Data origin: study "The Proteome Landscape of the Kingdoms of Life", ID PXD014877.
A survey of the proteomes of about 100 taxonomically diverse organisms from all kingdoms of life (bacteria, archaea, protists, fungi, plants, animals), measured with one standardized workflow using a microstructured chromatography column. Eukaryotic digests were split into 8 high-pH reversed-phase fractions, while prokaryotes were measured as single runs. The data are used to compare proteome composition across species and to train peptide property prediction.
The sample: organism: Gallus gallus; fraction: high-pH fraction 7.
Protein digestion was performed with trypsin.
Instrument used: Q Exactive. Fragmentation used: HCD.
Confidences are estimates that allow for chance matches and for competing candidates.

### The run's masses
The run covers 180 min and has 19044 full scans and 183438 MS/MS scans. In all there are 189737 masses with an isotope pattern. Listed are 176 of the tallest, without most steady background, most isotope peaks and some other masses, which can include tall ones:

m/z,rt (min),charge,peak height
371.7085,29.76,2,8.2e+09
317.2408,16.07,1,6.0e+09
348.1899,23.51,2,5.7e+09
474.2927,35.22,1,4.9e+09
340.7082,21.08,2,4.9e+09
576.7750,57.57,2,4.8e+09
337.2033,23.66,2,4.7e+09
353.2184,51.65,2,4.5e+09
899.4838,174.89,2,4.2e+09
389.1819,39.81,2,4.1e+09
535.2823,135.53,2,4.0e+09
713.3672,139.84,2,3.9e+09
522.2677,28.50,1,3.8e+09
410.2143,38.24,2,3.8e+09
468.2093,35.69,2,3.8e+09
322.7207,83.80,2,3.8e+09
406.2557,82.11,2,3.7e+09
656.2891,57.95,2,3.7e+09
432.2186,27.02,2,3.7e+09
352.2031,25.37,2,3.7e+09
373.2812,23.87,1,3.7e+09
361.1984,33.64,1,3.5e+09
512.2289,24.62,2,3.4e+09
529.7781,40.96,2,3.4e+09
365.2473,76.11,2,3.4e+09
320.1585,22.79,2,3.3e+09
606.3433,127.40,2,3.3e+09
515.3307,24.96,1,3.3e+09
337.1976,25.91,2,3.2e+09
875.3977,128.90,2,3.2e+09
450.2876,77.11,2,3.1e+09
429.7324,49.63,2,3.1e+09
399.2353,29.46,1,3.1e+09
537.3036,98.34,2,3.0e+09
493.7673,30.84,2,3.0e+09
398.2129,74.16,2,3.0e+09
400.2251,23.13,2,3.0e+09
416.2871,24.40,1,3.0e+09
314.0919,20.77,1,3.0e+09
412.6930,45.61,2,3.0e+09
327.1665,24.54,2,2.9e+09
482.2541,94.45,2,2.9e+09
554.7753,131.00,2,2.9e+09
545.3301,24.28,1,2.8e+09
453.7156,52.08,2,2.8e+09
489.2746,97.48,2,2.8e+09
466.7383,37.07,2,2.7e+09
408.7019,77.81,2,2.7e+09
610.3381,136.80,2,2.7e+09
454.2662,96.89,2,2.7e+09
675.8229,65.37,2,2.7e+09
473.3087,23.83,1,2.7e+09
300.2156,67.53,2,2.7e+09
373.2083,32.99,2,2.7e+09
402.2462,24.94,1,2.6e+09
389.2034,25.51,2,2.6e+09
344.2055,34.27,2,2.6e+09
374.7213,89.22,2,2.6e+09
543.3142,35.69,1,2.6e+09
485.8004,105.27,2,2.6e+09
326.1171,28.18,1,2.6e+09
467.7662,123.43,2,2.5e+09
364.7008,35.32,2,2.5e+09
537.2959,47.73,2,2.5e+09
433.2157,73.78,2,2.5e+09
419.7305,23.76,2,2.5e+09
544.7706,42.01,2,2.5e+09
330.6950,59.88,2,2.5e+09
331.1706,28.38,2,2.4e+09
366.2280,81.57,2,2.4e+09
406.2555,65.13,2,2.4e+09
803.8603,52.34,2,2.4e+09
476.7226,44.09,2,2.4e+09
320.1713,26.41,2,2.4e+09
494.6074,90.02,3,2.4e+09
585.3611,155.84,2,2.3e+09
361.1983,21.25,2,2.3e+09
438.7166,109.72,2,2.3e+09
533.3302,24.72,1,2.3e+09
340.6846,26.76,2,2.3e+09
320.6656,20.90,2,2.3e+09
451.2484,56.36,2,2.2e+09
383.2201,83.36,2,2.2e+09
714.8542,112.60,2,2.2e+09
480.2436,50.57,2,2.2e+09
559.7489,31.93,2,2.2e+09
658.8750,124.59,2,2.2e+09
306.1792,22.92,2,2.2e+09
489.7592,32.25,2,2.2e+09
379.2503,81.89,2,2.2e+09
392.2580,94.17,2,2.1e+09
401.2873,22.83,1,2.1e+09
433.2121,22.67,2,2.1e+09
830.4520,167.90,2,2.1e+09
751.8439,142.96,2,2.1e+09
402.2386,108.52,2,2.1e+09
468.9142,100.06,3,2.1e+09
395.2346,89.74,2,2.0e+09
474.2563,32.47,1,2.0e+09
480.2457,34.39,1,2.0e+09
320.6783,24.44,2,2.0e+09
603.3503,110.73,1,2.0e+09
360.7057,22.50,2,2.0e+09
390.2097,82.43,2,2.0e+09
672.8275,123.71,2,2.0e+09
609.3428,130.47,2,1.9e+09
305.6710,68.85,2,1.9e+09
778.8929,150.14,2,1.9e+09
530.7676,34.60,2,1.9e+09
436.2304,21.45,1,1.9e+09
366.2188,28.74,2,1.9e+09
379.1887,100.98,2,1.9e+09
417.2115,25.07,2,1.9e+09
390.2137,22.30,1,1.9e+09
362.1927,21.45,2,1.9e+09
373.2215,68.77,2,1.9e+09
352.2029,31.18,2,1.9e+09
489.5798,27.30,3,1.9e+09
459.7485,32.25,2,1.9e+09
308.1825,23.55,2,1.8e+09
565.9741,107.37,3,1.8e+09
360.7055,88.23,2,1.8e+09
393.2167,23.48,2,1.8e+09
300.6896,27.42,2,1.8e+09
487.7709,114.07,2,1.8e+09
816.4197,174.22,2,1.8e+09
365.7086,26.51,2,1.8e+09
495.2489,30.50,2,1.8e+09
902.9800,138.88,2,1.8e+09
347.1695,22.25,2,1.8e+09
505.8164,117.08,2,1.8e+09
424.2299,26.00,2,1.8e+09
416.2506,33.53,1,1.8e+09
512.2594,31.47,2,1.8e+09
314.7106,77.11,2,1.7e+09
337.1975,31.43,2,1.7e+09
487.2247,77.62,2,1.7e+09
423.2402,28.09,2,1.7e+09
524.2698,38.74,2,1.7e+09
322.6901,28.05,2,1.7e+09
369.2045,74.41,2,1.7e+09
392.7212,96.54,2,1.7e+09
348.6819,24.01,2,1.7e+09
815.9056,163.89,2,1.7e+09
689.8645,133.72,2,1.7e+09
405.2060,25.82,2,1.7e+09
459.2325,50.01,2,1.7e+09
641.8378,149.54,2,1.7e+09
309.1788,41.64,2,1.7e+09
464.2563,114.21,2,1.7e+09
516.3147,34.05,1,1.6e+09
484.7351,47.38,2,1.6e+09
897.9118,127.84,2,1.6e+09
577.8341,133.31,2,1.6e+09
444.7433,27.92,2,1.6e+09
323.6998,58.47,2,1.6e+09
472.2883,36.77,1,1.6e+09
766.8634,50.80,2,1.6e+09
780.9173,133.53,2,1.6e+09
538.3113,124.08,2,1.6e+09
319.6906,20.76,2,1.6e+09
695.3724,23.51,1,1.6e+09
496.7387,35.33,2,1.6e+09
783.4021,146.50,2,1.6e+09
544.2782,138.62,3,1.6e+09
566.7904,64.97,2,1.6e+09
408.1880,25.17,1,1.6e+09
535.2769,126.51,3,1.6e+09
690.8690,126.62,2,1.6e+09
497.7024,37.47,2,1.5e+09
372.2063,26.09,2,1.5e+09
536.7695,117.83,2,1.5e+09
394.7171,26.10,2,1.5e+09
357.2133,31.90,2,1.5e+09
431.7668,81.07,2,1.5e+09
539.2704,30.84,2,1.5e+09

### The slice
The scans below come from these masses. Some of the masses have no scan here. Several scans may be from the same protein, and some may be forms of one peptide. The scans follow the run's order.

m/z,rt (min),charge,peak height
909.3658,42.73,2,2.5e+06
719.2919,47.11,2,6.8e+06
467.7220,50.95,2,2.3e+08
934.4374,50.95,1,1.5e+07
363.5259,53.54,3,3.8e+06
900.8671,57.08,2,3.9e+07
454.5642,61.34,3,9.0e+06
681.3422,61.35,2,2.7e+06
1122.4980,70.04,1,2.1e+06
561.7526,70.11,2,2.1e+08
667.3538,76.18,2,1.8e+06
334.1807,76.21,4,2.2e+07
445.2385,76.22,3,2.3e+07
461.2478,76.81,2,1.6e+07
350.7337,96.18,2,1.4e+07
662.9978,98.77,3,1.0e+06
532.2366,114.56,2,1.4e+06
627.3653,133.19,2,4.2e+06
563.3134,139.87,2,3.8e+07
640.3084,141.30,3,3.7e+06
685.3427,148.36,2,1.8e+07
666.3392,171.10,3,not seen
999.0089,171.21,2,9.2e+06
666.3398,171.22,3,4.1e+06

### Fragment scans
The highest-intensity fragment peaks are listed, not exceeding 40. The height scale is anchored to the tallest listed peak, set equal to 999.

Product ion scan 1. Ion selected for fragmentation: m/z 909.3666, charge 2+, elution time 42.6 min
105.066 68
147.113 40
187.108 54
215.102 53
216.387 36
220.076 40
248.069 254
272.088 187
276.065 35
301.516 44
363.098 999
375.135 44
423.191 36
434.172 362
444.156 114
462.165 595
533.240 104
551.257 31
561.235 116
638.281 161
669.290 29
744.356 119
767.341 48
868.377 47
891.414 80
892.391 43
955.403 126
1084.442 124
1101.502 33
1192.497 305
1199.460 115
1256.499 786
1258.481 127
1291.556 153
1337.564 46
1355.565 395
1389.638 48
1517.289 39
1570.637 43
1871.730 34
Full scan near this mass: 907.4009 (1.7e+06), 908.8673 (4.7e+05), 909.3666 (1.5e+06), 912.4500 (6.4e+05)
Interpretation: SC(+57.02)DVVGDESTESQM(+15.99)EK picked at isotope +1
P(correct): 99%
Assigned peaks:
105.066 68 n/a
147.113 40 y1
187.108 54 internal DV-28
215.102 53 internal DV
216.387 36 n/a
220.076 40 a2
248.069 254 b2
272.088 187 n/a
276.065 35 internal C(+57.02)D
301.516 44 n/a
363.098 999 b3
375.135 44 internal C(+57.02)DV
423.191 36 y3
434.172 362 a4
444.156 114 b4-18
462.165 595 b4
533.240 104 y4-18
551.257 31 y4
561.235 116 b5
638.281 161 y5
669.290 29 n/a
744.356 119 n/a
767.341 48 n/a
868.377 47 y7
891.414 80 n/a
892.391 43 n/a
955.403 126 y8
1084.442 124 y9
1101.502 33 n/a
1192.497 305 y11-64
1199.460 115 y10
1256.499 786 y11
1258.481 127 n/a
1291.556 153 n/a
1337.564 46 y12-18
1355.565 395 y12
1389.638 48 n/a
1517.289 39 n/a
1570.637 43 n/a
1871.730 34 n/a

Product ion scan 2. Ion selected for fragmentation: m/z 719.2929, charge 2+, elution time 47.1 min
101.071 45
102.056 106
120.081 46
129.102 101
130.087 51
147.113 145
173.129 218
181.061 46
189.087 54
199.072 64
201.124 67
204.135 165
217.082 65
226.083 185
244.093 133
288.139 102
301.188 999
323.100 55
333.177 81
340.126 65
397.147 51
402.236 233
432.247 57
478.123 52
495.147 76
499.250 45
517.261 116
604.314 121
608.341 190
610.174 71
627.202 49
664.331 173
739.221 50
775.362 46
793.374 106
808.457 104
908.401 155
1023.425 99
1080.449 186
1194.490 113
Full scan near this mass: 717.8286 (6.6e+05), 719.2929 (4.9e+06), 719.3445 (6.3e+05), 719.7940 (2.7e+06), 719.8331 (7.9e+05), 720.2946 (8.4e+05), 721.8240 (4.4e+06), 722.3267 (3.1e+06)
Interpretation: ENNGDDEFDTPGK
P(correct): 99%
Assigned peaks:
101.071 45 n/a
102.056 106 a1
120.081 46 imm. F
129.102 101 y1-18
130.087 51 y1-17
147.113 145 y1
173.129 218 n/a
181.061 46 n/a
189.087 54 internal DT-28
199.072 64 internal DT-18
201.124 67 n/a
204.135 165 y2
217.082 65 internal DT
226.083 185 b2-18
244.093 133 b2
288.139 102 n/a
301.188 999 y3
323.100 55 n/a
333.177 81 n/a
340.126 65 b3-18
397.147 51 b4-18
402.236 233 y4
432.247 57 n/a
478.123 52 n/a
495.147 76 n/a
499.250 45 y5-18
517.261 116 y5
604.314 121 n/a
608.341 190 n/a
610.174 71 n/a
627.202 49 b6-18
664.331 173 y6
739.221 50 n/a
775.362 46 y7-18
793.374 106 y7
808.457 104 n/a
908.401 155 y8
1023.425 99 y9
1080.449 186 y10
1194.490 113 y11

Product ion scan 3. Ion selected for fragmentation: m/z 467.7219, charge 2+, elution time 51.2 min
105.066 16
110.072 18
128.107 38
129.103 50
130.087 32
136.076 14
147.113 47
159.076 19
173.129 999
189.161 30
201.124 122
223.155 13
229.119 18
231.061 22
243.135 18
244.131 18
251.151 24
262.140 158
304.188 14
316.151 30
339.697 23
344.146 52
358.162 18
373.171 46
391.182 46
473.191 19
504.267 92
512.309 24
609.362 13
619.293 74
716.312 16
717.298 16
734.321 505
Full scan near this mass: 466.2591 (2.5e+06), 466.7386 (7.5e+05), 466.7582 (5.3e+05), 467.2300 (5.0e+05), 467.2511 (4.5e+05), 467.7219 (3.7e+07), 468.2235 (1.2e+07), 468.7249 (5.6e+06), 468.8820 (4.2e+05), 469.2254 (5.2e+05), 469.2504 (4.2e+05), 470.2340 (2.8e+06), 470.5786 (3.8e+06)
Interpretation: SIDDLEDK
P(correct): 99%
Assigned peaks:
105.066 16 n/a
110.072 18 n/a
128.107 38 n/a
129.103 50 y1-18
130.087 32 y1-17
136.076 14 n/a
147.113 47 y1
159.076 19 n/a
173.129 999 a2
189.161 30 n/a
201.124 122 b2
223.155 13 n/a
229.119 18 internal ID
231.061 22 internal DD
243.135 18 internal LE
244.131 18 y2-18
251.151 24 n/a
262.140 158 y2
304.188 14 n/a
316.151 30 b3
339.697 23 n/a
344.146 52 internal IDD
358.162 18 internal DLE
373.171 46 y3-18
391.182 46 y3
473.191 19 internal DDLE
504.267 92 y4
512.309 24 n/a
609.362 13 n/a
619.293 74 y5
716.312 16 y6-18
717.298 16 y6-17
734.321 505 y6

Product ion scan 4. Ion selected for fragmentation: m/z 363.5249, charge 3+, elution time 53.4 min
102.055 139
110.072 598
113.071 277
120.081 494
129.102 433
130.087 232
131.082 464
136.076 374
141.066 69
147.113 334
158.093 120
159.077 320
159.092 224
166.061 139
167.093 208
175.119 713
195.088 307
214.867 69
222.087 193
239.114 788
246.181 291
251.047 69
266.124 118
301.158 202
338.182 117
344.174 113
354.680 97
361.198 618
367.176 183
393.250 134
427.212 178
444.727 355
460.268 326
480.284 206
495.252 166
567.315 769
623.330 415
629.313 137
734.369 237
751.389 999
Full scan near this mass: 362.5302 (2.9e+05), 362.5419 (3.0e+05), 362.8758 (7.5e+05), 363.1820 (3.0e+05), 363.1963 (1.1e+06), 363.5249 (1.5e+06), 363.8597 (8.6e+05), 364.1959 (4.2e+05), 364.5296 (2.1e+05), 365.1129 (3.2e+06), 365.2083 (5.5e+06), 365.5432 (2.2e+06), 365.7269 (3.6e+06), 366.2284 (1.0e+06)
Interpretation: VTHQYVWR
P(correct): 99%
Assigned peaks:
102.055 139 n/a
110.072 598 imm. H
113.071 277 n/a
120.081 494 n/a
129.102 433 n/a
130.087 232 n/a
131.082 464 n/a
136.076 374 imm. Y
141.066 69 n/a
147.113 334 n/a
158.093 120 y1-17
159.077 320 n/a
159.092 224 imm. W
166.061 139 n/a
167.093 208 n/a
175.119 713 y1
195.088 307 n/a
214.867 69 n/a
222.087 193 n/a
239.114 788 internal TH
246.181 291 n/a
251.047 69 n/a
266.124 118 internal HQ
301.158 202 n/a
338.182 117 b3
344.174 113 y2-17
354.680 97 n/a
361.198 618 y2
367.176 183 internal THQ
393.250 134 n/a
427.212 178 n/a
444.727 355 y6^2+
460.268 326 y3
480.284 206 n/a
495.252 166 y7^2+
567.315 769 n/a
623.330 415 y4
629.313 137 n/a
734.369 237 y5-17
751.389 999 y5

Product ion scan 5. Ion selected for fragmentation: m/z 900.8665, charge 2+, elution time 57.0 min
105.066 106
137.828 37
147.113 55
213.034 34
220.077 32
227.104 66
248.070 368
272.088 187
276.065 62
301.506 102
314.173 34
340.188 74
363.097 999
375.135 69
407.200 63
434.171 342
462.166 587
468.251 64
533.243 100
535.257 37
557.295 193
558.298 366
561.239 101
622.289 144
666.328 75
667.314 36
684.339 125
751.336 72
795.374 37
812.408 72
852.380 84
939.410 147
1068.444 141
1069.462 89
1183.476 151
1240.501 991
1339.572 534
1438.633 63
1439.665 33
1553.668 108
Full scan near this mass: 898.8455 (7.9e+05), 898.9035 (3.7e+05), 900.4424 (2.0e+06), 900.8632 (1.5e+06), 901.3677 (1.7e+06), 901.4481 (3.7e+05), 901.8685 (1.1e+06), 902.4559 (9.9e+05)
Interpretation: SC(+57.02)DVVGDESTESQMEK
P(correct): 99%
Assigned peaks:
105.066 106 n/a
137.828 37 n/a
147.113 55 y1
213.034 34 n/a
220.077 32 a2
227.104 66 n/a
248.070 368 b2
272.088 187 n/a
276.065 62 internal C(+57.02)D
301.506 102 n/a
314.173 34 internal DVV
340.188 74 n/a
363.097 999 b3
375.135 69 internal C(+57.02)DV
407.200 63 y3
434.171 342 a4
462.166 587 b4
468.251 64 n/a
533.243 100 a5
535.257 37 y4
557.295 193 n/a
558.298 366 n/a
561.239 101 b5
622.289 144 y5
666.328 75 n/a
667.314 36 n/a
684.339 125 n/a
751.336 72 y6
795.374 37 n/a
812.408 72 n/a
852.380 84 y7
939.410 147 y8
1068.444 141 y9
1069.462 89 n/a
1183.476 151 y10
1240.501 991 y11
1339.572 534 y12
1438.633 63 y13
1439.665 33 n/a
1553.668 108 y14

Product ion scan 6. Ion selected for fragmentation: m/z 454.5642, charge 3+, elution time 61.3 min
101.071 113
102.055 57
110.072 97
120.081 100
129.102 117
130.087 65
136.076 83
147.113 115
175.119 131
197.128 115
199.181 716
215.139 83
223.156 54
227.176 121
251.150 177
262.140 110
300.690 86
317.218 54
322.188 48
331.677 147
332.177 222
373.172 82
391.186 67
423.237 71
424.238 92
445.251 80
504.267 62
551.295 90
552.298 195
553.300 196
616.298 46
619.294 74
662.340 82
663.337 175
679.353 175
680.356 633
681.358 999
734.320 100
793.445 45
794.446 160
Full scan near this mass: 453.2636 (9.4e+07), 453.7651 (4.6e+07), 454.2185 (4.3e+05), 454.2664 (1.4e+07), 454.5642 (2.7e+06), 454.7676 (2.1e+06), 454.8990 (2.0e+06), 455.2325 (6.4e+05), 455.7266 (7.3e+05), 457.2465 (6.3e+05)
Interpretation: LEK(+57.02)SIDDLEDK
P(correct): 25%
Alternatives: (+57.02)-LEKSIDDLEDK [10%]
These differ only in where the modification sits.
Assigned peaks under the best match:
101.071 113 n/a
102.055 57 imm. E
110.072 97 n/a
120.081 100 n/a
129.102 117 y1-18
130.087 65 y1-17
136.076 83 n/a
147.113 115 y1
175.119 131 n/a
197.128 115 n/a
199.181 716 n/a
215.139 83 a2
223.156 54 n/a
227.176 121 n/a
251.150 177 n/a
262.140 110 y2
300.690 86 n/a
317.218 54 n/a
322.188 48 n/a
331.677 147 n/a
332.177 222 n/a
373.172 82 y3-18
391.186 67 y3
423.237 71 n/a
424.238 92 n/a
445.251 80 n/a
504.267 62 y4
551.295 90 n/a
552.298 195 n/a
553.300 196 n/a
616.298 46 n/a
619.294 74 y5
662.340 82 n/a
663.337 175 n/a
679.353 175 n/a
680.356 633 n/a
681.358 999 n/a
734.320 100 y6
793.445 45 n/a
794.446 160 n/a

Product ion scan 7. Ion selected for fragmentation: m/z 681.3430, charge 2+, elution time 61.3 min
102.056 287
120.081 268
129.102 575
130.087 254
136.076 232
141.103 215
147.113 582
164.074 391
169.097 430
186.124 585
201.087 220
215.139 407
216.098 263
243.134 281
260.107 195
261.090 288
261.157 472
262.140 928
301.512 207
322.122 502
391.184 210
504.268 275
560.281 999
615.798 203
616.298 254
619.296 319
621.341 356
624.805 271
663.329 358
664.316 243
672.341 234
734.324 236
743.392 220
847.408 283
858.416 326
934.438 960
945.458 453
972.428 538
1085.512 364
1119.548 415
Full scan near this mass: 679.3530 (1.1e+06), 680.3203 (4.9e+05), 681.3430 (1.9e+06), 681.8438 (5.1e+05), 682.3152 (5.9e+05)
Compared with scan 3, this peptide measures about 427.24 Da heavier. Shared peaks include that scan's y1, y2, y3, y4, y5 and y6. Moved by the same mass: scan 3's b3 to 743.392 (b6 here).
Interpretation: LEK(+57.02)SIDDLEDK
P(correct): 75%
Assigned peaks:
102.056 287 imm. E
120.081 268 n/a
129.102 575 y1-18
130.087 254 y1-17
136.076 232 n/a
141.103 215 n/a
147.113 582 y1
164.074 391 n/a
169.097 430 n/a
186.124 585 n/a
201.087 220 n/a
215.139 407 a2
216.098 263 n/a
243.134 281 b2
260.107 195 n/a
261.090 288 n/a
261.157 472 n/a
262.140 928 y2
301.512 207 n/a
322.122 502 n/a
391.184 210 y3
504.268 275 y4
560.281 999 y9^2+
615.798 203 y10-18^2+
616.298 254 y10-17^2+
619.296 319 y5
621.341 356 n/a
624.805 271 y10^2+
663.329 358 n/a
664.316 243 n/a
672.341 234 precursor-18^2+
734.324 236 y6
743.392 220 b6
847.408 283 y7
858.416 326 b7
934.438 960 y8
945.458 453 n/a
972.428 538 n/a
1085.512 364 n/a
1119.548 415 y9

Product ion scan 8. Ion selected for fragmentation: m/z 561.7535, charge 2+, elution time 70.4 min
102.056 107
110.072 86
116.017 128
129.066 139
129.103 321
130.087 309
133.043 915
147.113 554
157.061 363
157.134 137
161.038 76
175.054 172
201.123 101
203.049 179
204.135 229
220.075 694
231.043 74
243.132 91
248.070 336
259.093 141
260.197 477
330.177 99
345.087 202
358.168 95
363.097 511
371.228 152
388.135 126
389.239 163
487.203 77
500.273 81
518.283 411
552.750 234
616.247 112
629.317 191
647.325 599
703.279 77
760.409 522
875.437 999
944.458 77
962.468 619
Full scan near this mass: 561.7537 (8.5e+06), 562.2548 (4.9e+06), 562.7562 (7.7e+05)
Interpretation: C(+57.02)SDLEEELK
P(correct): 99%
Assigned peaks:
102.056 107 imm. E
110.072 86 n/a
116.017 128 n/a
129.066 139 n/a
129.103 321 y1-18
130.087 309 y1-17
133.043 915 a1
147.113 554 y1
157.061 363 n/a
157.134 137 n/a
161.038 76 n/a
175.054 172 n/a
201.123 101 n/a
203.049 179 n/a
204.135 229 n/a
220.075 694 a2
231.043 74 n/a
243.132 91 internal LE
248.070 336 b2
259.093 141 internal EE
260.197 477 y2
330.177 99 n/a
345.087 202 b3-18
358.168 95 n/a
363.097 511 b3
371.228 152 y3-18
388.135 126 internal EEE
389.239 163 y3
487.203 77 internal DLEE
500.273 81 y4-18
518.283 411 y4
552.750 234 precursor-18^2+
616.247 112 n/a
629.317 191 y5-18
647.325 599 y5
703.279 77 n/a
760.409 522 y6
875.437 999 y7
944.458 77 y8-18
962.468 619 y8

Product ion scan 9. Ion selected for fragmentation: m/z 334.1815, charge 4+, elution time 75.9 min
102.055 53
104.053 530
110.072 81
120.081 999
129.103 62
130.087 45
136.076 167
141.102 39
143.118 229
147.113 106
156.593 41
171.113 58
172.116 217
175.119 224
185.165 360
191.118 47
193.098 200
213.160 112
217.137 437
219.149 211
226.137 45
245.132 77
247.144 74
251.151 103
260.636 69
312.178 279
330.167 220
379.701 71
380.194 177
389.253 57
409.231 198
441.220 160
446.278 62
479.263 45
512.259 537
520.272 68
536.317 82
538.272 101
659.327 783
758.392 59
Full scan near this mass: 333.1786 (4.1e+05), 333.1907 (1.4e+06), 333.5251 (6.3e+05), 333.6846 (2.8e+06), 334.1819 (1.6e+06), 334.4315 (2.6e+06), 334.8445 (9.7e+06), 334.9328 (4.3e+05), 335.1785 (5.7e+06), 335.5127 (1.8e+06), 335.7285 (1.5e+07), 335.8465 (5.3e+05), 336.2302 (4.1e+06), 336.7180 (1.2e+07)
Interpretation: IHEVFGIEPHR
P(correct): 99%
Assigned peaks:
102.055 53 imm. E
104.053 530 n/a
110.072 81 imm. H
120.081 999 imm. F
129.103 62 n/a
130.087 45 n/a
136.076 167 n/a
141.102 39 n/a
143.118 229 n/a
147.113 106 n/a
156.593 41 y2^2+
171.113 58 n/a
172.116 217 n/a
175.119 224 y1
185.165 360 n/a
191.118 47 n/a
193.098 200 n/a
213.160 112 n/a
217.137 437 n/a
219.149 211 n/a
226.137 45 n/a
245.132 77 n/a
247.144 74 n/a
251.151 103 b2
260.636 69 y4-18^2+
312.178 279 y2
330.167 220 n/a
379.701 71 n/a
380.194 177 b3
389.253 57 n/a
409.231 198 y3
441.220 160 n/a
446.278 62 n/a
479.263 45 b4
512.259 537 n/a
520.272 68 n/a
536.317 82 n/a
538.272 101 y4
659.327 783 n/a
758.392 59 n/a

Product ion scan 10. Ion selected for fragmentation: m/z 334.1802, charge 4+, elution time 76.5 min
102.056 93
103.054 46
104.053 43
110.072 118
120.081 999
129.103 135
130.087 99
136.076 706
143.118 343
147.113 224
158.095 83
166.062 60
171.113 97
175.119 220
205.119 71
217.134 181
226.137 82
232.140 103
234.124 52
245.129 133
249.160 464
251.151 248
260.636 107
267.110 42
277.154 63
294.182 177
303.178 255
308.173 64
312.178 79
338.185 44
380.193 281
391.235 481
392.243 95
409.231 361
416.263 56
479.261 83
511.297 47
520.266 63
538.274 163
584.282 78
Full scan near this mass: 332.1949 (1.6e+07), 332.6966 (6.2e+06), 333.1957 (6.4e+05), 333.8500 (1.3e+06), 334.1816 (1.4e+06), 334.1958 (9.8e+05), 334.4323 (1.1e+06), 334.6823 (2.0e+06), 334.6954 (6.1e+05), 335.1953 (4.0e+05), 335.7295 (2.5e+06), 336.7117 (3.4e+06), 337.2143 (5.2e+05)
The same precursor as scan 9. The peaks in common include that scan's b2, b3, b4, y1, y2, y3 and y4.
Interpretation: IHEVFGIEPHR
P(correct): 99%
Assigned peaks:
102.056 93 imm. E
103.054 46 n/a
104.053 43 n/a
110.072 118 imm. H
120.081 999 imm. F
129.103 135 n/a
130.087 99 n/a
136.076 706 n/a
143.118 343 internal GI-28
147.113 224 n/a
158.095 83 y1-17
166.062 60 n/a
171.113 97 internal GI
175.119 220 y1
205.119 71 y3^2+
217.134 181 n/a
226.137 82 n/a
232.140 103 n/a
234.124 52 n/a
245.129 133 n/a
249.160 464 n/a
251.151 248 b2
260.636 107 y4-18^2+
267.110 42 internal HE
277.154 63 n/a
294.182 177 n/a
303.178 255 n/a
308.173 64 n/a
312.178 79 y2
338.185 44 n/a
380.193 281 b3
391.235 481 n/a
392.243 95 n/a
409.231 361 y3
416.263 56 n/a
479.261 83 b4
511.297 47 n/a
520.266 63 y4-18
538.274 163 y4
584.282 78 n/a

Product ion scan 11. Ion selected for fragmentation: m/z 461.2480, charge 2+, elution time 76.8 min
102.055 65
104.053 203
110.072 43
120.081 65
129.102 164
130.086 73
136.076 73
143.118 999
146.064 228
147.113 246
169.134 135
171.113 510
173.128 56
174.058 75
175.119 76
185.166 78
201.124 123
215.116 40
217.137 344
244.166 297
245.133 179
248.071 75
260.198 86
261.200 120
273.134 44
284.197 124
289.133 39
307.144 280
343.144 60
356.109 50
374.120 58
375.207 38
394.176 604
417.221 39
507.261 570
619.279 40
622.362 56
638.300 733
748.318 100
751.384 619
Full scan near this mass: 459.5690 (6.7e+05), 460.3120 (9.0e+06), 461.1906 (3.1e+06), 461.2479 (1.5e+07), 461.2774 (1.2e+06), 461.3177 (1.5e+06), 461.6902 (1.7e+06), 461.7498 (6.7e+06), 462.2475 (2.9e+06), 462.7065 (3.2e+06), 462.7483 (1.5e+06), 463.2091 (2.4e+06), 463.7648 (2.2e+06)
Interpretation: AVIMISC(+57.02)K
P(correct): 99%
Assigned peaks:
102.055 65 n/a
104.053 203 imm. M
110.072 43 n/a
120.081 65 n/a
129.102 164 y1-18
130.086 73 y1-17
136.076 73 n/a
143.118 999 a2
146.064 228 n/a
147.113 246 y1
169.134 135 n/a
171.113 510 b2
173.128 56 internal IS-28
174.058 75 n/a
175.119 76 n/a
185.166 78 n/a
201.124 123 internal IS
215.116 40 n/a
217.137 344 internal IM-28
244.166 297 n/a
245.133 179 internal IM
248.071 75 internal SC(+57.02)
260.198 86 n/a
261.200 120 n/a
273.134 44 n/a
284.197 124 b3
289.133 39 y2-18
307.144 280 y2
343.144 60 n/a
356.109 50 n/a
374.120 58 n/a
375.207 38 n/a
394.176 604 y3
417.221 39 y7-17^2+
507.261 570 y4
619.279 40 n/a
622.362 56 n/a
638.300 733 y5
748.318 100 n/a
751.384 619 y6

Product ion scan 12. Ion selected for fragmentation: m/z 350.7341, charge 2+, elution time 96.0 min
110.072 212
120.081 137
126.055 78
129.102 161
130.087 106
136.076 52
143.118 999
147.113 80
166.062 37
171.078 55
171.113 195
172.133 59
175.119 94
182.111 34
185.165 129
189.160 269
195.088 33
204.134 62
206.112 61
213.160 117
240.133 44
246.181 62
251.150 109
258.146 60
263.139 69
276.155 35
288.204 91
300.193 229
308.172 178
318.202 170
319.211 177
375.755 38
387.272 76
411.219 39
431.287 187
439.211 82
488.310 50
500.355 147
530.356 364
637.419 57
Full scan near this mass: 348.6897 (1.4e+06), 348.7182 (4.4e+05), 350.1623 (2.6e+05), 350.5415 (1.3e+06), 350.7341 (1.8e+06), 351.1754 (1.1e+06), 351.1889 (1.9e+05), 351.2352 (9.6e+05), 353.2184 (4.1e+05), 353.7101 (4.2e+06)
Interpretation: no confident match

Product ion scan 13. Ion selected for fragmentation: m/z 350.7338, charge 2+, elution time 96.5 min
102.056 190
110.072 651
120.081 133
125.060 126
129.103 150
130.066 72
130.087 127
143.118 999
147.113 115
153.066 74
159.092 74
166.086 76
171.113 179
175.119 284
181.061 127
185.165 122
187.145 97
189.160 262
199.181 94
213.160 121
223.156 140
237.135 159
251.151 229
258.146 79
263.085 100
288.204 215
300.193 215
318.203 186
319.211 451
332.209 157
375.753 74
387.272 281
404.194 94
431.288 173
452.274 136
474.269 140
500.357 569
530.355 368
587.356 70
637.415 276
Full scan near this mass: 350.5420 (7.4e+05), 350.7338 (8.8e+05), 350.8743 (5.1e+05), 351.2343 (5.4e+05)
Interpretation: unidentified

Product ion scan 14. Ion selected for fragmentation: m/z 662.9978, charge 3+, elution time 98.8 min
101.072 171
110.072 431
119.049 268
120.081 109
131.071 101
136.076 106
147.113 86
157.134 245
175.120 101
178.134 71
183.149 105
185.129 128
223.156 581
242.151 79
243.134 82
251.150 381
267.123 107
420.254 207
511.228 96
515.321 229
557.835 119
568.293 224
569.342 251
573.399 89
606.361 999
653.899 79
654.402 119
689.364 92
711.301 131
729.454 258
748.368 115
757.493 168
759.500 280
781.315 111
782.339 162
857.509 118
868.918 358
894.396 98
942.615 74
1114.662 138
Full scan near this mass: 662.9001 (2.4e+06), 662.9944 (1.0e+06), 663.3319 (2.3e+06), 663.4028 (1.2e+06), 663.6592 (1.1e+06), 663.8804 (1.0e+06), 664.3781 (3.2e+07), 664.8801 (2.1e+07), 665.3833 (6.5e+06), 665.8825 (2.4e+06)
Interpretation: HIPGSPFTAK(+57.02)ITGDDSMR
P(correct): 35%
Assigned peaks:
101.072 171 n/a
110.072 431 imm. H
119.049 268 n/a
120.081 109 imm. F
131.071 101 n/a
136.076 106 n/a
147.113 86 n/a
157.134 245 n/a
175.120 101 y1
178.134 71 n/a
183.149 105 n/a
185.129 128 n/a
223.156 581 a2
242.151 79 n/a
243.134 82 n/a
251.150 381 b2
267.123 107 n/a
420.254 207 n/a
511.228 96 n/a
515.321 229 n/a
557.835 119 n/a
568.293 224 n/a
569.342 251 n/a
573.399 89 n/a
606.361 999 n/a
653.899 79 n/a
654.402 119 n/a
689.364 92 n/a
711.301 131 n/a
729.454 258 n/a
748.368 115 y13^2+
757.493 168 n/a
759.500 280 n/a
781.315 111 y7
782.339 162 n/a
857.509 118 n/a
868.918 358 y16^2+
894.396 98 y8
942.615 74 n/a
1114.662 138 n/a

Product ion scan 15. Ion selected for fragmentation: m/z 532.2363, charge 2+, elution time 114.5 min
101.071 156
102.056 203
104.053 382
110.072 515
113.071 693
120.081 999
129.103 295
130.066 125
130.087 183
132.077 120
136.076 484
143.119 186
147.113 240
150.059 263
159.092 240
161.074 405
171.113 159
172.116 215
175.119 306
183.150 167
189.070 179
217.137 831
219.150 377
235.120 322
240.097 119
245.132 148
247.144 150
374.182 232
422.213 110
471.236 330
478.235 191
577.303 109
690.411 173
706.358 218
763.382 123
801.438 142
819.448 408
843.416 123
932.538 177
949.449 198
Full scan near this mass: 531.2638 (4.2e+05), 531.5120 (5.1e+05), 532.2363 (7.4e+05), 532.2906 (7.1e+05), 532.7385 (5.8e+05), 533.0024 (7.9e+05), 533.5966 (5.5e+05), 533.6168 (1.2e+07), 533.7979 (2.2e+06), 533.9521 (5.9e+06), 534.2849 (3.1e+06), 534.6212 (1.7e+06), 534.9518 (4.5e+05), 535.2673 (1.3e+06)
Interpretation: GMEQFPHFA
P(correct): 45%
Assigned peaks:
101.071 156 imm. Q
102.056 203 imm. E
104.053 382 imm. M
110.072 515 imm. H
113.071 693 n/a
120.081 999 imm. F
129.103 295 n/a
130.066 125 n/a
130.087 183 n/a
132.077 120 n/a
136.076 484 n/a
143.119 186 n/a
147.113 240 n/a
150.059 263 n/a
159.092 240 n/a
161.074 405 a2
171.113 159 n/a
172.116 215 n/a
175.119 306 n/a
183.150 167 n/a
189.070 179 b2
217.137 831 n/a
219.150 377 n/a
235.120 322 n/a
240.097 119 n/a
245.132 148 n/a
247.144 150 n/a
374.182 232 y3
422.213 110 n/a
471.236 330 y4
478.235 191 n/a
577.303 109 n/a
690.411 173 n/a
706.358 218 n/a
763.382 123 n/a
801.438 142 n/a
819.448 408 n/a
843.416 123 n/a
932.538 177 n/a
949.449 198 n/a

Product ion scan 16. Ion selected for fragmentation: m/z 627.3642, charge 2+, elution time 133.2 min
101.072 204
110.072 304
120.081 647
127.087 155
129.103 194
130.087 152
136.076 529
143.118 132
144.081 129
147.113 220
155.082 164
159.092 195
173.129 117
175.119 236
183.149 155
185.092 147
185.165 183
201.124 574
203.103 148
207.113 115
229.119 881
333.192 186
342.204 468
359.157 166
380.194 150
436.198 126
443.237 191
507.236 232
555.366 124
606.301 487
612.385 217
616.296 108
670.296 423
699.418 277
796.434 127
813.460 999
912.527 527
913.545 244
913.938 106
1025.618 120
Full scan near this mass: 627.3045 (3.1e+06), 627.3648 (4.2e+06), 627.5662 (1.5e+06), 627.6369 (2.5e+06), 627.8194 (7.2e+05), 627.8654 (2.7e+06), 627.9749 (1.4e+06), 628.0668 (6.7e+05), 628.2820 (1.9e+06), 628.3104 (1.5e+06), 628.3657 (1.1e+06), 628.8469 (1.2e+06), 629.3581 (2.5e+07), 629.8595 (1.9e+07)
Interpretation: DLLVNSGPLAVR
P(correct): 99%
Assigned peaks:
101.072 204 n/a
110.072 304 n/a
120.081 647 n/a
127.087 155 n/a
129.103 194 n/a
130.087 152 n/a
136.076 529 n/a
143.118 132 n/a
144.081 129 n/a
147.113 220 n/a
155.082 164 n/a
159.092 195 n/a
173.129 117 n/a
175.119 236 y1
183.149 155 n/a
185.092 147 n/a
185.165 183 n/a
201.124 574 a2
203.103 148 n/a
207.113 115 n/a
229.119 881 b2
333.192 186 n/a
342.204 468 b3
359.157 166 n/a
380.194 150 n/a
436.198 126 n/a
443.237 191 n/a
507.236 232 n/a
555.366 124 y5
606.301 487 n/a
612.385 217 y6
616.296 108 n/a
670.296 423 n/a
699.418 277 y7
796.434 127 n/a
813.460 999 y8
912.527 527 y9
913.545 244 n/a
913.938 106 n/a
1025.618 120 y10
Likely interfering peptide: GPPQPTISFDGIYANM(+15.99)R, 3+, precursor 627.31. Ions: b2 155.082, b4 380.194, y3 436.198, y4 507.236, y5 670.296

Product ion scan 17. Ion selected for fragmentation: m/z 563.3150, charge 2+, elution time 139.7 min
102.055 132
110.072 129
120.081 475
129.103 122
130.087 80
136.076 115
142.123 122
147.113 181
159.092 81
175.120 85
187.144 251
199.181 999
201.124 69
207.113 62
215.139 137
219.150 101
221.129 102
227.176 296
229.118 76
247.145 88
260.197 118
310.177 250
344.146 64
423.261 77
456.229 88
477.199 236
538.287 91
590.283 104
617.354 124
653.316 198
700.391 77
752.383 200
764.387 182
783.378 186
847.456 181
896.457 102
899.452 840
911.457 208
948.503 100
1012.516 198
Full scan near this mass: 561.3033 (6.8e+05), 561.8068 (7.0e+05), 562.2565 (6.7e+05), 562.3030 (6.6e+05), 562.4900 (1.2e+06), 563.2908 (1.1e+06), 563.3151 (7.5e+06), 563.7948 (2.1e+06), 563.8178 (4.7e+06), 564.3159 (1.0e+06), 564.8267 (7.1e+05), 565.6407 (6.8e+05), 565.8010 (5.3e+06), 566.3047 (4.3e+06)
Interpretation: IIFVDDIYK
P(correct): 99%
Assigned peaks:
102.055 132 n/a
110.072 129 n/a
120.081 475 imm. F
129.103 122 y1-18
130.087 80 y1-17
136.076 115 imm. Y
142.123 122 n/a
147.113 181 y1
159.092 81 n/a
175.120 85 n/a
187.144 251 n/a
199.181 999 a2
201.124 69 internal DI-28
207.113 62 n/a
215.139 137 n/a
219.150 101 internal FV-28
221.129 102 n/a
227.176 296 b2
229.118 76 internal DI
247.145 88 internal FV
260.197 118 n/a
310.177 250 y2
344.146 64 internal DDI
423.261 77 y3
456.229 88 n/a
477.199 236 internal FVDD
538.287 91 y4
590.283 104 n/a
617.354 124 n/a
653.316 198 y5
700.391 77 n/a
752.383 200 y6
764.387 182 n/a
783.378 186 n/a
847.456 181 n/a
896.457 102 n/a
899.452 840 y7
911.457 208 n/a
948.503 100 n/a
1012.516 198 n/a

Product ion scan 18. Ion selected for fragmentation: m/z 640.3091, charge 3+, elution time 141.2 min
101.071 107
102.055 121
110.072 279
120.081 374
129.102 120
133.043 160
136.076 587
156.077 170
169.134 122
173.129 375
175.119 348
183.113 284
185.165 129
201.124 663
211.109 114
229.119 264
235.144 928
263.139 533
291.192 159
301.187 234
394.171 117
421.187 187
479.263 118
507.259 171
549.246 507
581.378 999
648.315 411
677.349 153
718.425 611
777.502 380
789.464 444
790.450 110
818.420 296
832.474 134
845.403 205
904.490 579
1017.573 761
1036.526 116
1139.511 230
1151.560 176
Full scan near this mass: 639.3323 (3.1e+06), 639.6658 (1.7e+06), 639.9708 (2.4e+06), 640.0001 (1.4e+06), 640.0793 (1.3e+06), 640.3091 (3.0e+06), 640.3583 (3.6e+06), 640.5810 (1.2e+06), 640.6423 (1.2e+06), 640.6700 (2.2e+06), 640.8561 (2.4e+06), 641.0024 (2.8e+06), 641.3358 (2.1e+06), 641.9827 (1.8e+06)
Interpretation: EVNSSLHDFAGLVQMDR picked at isotope +1
P(correct): 99%
Assigned peaks:
101.071 107 imm. Q
102.055 121 a1
110.072 279 imm. H
120.081 374 imm. F
129.102 120 n/a
133.043 160 n/a
136.076 587 n/a
156.077 170 n/a
169.134 122 n/a
173.129 375 n/a
175.119 348 y1
183.113 284 n/a
185.165 129 n/a
201.124 663 a2
211.109 114 b2-18
229.119 264 b2
235.144 928 n/a
263.139 533 n/a
291.192 159 n/a
301.187 234 n/a
394.171 117 n/a
421.187 187 y3
479.263 118 n/a
507.259 171 n/a
549.246 507 y4
581.378 999 n/a
648.315 411 y5
677.349 153 n/a
718.425 611 n/a
777.502 380 n/a
789.464 444 n/a
790.450 110 n/a
818.420 296 y7
832.474 134 n/a
845.403 205 y15^2+
904.490 579 n/a
1017.573 761 n/a
1036.526 116 y9
1139.511 230 b11-18
1151.560 176 y10

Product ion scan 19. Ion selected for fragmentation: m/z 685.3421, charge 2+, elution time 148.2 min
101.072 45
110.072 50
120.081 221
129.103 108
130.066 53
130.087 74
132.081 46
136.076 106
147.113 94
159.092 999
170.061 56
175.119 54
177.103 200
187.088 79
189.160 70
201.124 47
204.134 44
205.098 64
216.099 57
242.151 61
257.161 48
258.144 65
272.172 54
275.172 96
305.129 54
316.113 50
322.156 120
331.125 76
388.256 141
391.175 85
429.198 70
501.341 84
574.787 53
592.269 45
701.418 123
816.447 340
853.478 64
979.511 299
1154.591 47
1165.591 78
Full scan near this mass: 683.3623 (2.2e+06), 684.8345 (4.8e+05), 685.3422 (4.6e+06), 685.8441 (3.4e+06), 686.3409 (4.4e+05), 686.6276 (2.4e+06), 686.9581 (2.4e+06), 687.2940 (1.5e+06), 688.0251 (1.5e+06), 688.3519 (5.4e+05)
Interpretation: GFWYDAEILQK
P(correct): 99%
Assigned peaks:
101.072 45 imm. Q
110.072 50 n/a
120.081 221 imm. F
129.103 108 y1-18
130.066 53 n/a
130.087 74 y1-17
132.081 46 n/a
136.076 106 imm. Y
147.113 94 y1
159.092 999 imm. W
170.061 56 n/a
175.119 54 n/a
177.103 200 a2
187.088 79 b2-18
189.160 70 n/a
201.124 47 n/a
204.134 44 n/a
205.098 64 b2
216.099 57 n/a
242.151 61 internal LQ
257.161 48 y2-18
258.144 65 y2-17
272.172 54 n/a
275.172 96 y2
305.129 54 n/a
316.113 50 internal DAE
322.156 120 n/a
331.125 76 n/a
388.256 141 y3
391.175 85 b3
429.198 70 internal DAEI
501.341 84 y4
574.787 53 y9-17^2+
592.269 45 n/a
701.418 123 y6
816.447 340 y7
853.478 64 n/a
979.511 299 y8
1154.591 47 n/a
1165.591 78 y9

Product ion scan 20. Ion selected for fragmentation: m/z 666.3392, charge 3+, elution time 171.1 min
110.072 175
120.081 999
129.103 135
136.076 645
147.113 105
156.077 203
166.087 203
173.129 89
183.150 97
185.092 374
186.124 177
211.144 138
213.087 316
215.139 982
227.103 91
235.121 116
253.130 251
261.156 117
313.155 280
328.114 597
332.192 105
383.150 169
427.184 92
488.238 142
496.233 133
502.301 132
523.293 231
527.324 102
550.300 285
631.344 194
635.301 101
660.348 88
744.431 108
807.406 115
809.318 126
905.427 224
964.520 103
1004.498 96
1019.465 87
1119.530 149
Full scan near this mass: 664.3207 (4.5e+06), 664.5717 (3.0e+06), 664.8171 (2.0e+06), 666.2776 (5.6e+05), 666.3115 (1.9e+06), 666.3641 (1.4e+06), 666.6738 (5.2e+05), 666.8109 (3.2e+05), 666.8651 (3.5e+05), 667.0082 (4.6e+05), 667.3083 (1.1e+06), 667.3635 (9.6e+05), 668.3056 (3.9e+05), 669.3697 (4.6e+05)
Interpretation: LGLTMQYPEGYLEAVANK
P(correct): 90%
Assigned peaks:
110.072 175 n/a
120.081 999 n/a
129.103 135 y1-18
136.076 645 imm. Y
147.113 105 y1
156.077 203 n/a
166.087 203 n/a
173.129 89 n/a
183.150 97 n/a
185.092 374 n/a
186.124 177 n/a
211.144 138 n/a
213.087 316 n/a
215.139 982 n/a
227.103 91 n/a
235.121 116 n/a
253.130 251 n/a
261.156 117 y2
313.155 280 n/a
328.114 597 n/a
332.192 105 y3
383.150 169 n/a
427.184 92 n/a
488.238 142 n/a
496.233 133 n/a
502.301 132 y5
523.293 231 n/a
527.324 102 n/a
550.300 285 n/a
631.344 194 y6
635.301 101 n/a
660.348 88 precursor-18^3+
744.431 108 y7
807.406 115 b7
809.318 126 n/a
905.427 224 y16-17^2+
964.520 103 y9
1004.498 96 n/a
1019.465 87 n/a
1119.530 149 n/a

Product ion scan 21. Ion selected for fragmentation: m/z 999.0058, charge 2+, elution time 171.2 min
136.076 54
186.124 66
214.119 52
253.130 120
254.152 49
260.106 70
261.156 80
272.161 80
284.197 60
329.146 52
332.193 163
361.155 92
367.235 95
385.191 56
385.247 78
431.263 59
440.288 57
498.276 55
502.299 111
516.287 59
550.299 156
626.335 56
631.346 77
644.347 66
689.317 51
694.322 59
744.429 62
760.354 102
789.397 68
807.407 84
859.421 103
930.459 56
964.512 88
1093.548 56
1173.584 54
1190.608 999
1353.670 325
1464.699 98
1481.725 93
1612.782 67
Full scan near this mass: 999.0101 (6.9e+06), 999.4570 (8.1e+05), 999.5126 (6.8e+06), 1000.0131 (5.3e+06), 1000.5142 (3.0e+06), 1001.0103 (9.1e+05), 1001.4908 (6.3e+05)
The same neutral mass as scan 20, in a different charge state and at about the same time. The peaks in common include that scan's b7, y2, y3, y5, y6, y7 and y9.
Interpretation: LGLTMQYPEGYLEAVANK
P(correct): 99%
Assigned peaks:
136.076 54 imm. Y
186.124 66 n/a
214.119 52 n/a
253.130 120 n/a
254.152 49 internal GLT-18
260.106 70 internal MQ
261.156 80 y2
272.161 80 internal GLT
284.197 60 b3
329.146 52 n/a
332.193 163 y3
361.155 92 internal TMQ
367.235 95 b4-18
385.191 56 n/a
385.247 78 b4
431.263 59 y4
440.288 57 n/a
498.276 55 b5-18
502.299 111 y5
516.287 59 b5
550.299 156 n/a
626.335 56 b6-18
631.346 77 y6
644.347 66 b6
689.317 51 internal PEGYLE
694.322 59 n/a
744.429 62 y7
760.354 102 n/a
789.397 68 b7-18
807.407 84 b7
859.421 103 n/a
930.459 56 n/a
964.512 88 y9
1093.548 56 y10
1173.584 54 y11-17
1190.608 999 y11
1353.670 325 y12
1464.699 98 y13-17
1481.725 93 y13
1612.782 67 y14

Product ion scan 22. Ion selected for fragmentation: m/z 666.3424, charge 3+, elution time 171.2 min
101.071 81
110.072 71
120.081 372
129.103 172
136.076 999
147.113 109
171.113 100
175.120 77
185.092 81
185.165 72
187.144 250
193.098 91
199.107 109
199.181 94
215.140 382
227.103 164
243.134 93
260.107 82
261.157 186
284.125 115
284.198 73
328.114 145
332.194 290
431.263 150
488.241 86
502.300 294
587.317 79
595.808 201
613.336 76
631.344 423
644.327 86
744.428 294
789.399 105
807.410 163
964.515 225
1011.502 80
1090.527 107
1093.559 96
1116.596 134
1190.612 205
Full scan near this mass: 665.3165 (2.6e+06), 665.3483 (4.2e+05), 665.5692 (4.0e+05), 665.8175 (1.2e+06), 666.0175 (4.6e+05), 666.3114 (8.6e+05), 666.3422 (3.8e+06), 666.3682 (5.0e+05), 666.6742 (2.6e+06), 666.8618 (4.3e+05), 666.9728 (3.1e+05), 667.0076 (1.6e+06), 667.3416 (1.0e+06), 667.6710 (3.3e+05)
Same neutral mass as scan 21, at another charge and at about the same time. The peaks in common include that scan's y3, y4, y5, y6, y7, y9, y10 and y11.
Interpretation: LGLTMQYPEGYLEAVANK
P(correct): 99%
Assigned peaks:
101.071 81 imm. Q
110.072 71 n/a
120.081 372 n/a
129.103 172 y1-18
136.076 999 imm. Y
147.113 109 y1
171.113 100 b2
175.120 77 n/a
185.092 81 n/a
185.165 72 n/a
187.144 250 internal LT-28
193.098 91 n/a
199.107 109 internal PE-28
199.181 94 n/a
215.140 382 internal LT
227.103 164 internal PE
243.134 93 internal LE
260.107 82 internal MQ
261.157 186 y2
284.125 115 internal PEG
284.198 73 b3
328.114 145 n/a
332.194 290 y3
431.263 150 y4
488.241 86 n/a
502.300 294 y5
587.317 79 n/a
595.808 201 y11^2+
613.336 76 y6-18
631.344 423 y6
644.327 86 n/a
744.428 294 y7
789.399 105 b7-18
807.410 163 b7
964.515 225 y9
1011.502 80 n/a
1090.527 107 b10
1093.559 96 y10
1116.596 134 n/a
1190.612 205 y11

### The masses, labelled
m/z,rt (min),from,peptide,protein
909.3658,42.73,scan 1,SC(+57.02)DVVGDESTESQM(+15.99)EK picked at isotope +1,M6PR
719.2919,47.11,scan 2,ENNGDDEFDTPGK,UHRF1
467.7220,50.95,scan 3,SIDDLEDK,TPM4
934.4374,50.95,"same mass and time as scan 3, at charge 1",SIDDLEDK,TPM4
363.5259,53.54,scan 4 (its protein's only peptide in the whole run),VTHQYVWR,HPS3 (rests on one peptide)
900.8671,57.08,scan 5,SC(+57.02)DVVGDESTESQMEK,M6PR
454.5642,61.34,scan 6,LEK(+57.02)SIDDLEDK (only a guess),"TPM4, if the peptide is right"
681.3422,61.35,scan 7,LEK(+57.02)SIDDLEDK (uncertain),"TPM4, if the peptide is right"
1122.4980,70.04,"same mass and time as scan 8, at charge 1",C(+57.02)SDLEEELK,TPM4
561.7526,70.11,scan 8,C(+57.02)SDLEEELK,TPM4
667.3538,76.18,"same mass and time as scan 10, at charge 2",IHEVFGIEPHR,UHRF1
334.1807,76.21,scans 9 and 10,IHEVFGIEPHR,UHRF1
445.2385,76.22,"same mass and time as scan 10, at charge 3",IHEVFGIEPHR,UHRF1
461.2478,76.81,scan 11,AVIMISC(+57.02)K,M6PR
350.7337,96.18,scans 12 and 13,no label,-
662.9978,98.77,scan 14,HIPGSPFTAK(+57.02)ITGDDSMR (only a guess),"FLNC, if the peptide is right"
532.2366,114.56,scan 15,GMEQFPHFA (only a guess),"M6PR, if the peptide is right"
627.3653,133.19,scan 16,DLLVNSGPLAVR,KIF18A
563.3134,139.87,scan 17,IIFVDDIYK,UHRF1
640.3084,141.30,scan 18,EVNSSLHDFAGLVQMDR picked at isotope +1,M6PR
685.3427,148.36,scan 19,GFWYDAEILQK,UHRF1
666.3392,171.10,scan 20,LGLTMQYPEGYLEAVANK,UHRF1
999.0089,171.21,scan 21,LGLTMQYPEGYLEAVANK,UHRF1
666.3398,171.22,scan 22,LGLTMQYPEGYLEAVANK,UHRF1

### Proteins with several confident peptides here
- Scans 1, 5, 11 and 18: 3 peptides of Cation-dependent mannose-6-phosphate receptor (M6PR, A0A8V0ZSC0). These scans cover residues 80-95, 130-146 and 190-197 of its 344 residues. Scan 15 may belong here too.
- Scans 2, 9, 10, 17, 19, 20, 21 and 22: 5 peptides of E3 ubiquitin-protein ligase UHRF (UHRF1, A0A8V1AJ28). These scans cover residues 76-86, 284-294, 321-329, 651-668 and 671-683 of its 825 residues.
- Scans 3 and 8: 2 peptides of Tropomyosin 4 (TPM4, A0A8V1AIH7). These scans cover residues 164-172 and 226-233 of its 258 residues. Scans 6 and 7 may belong here too.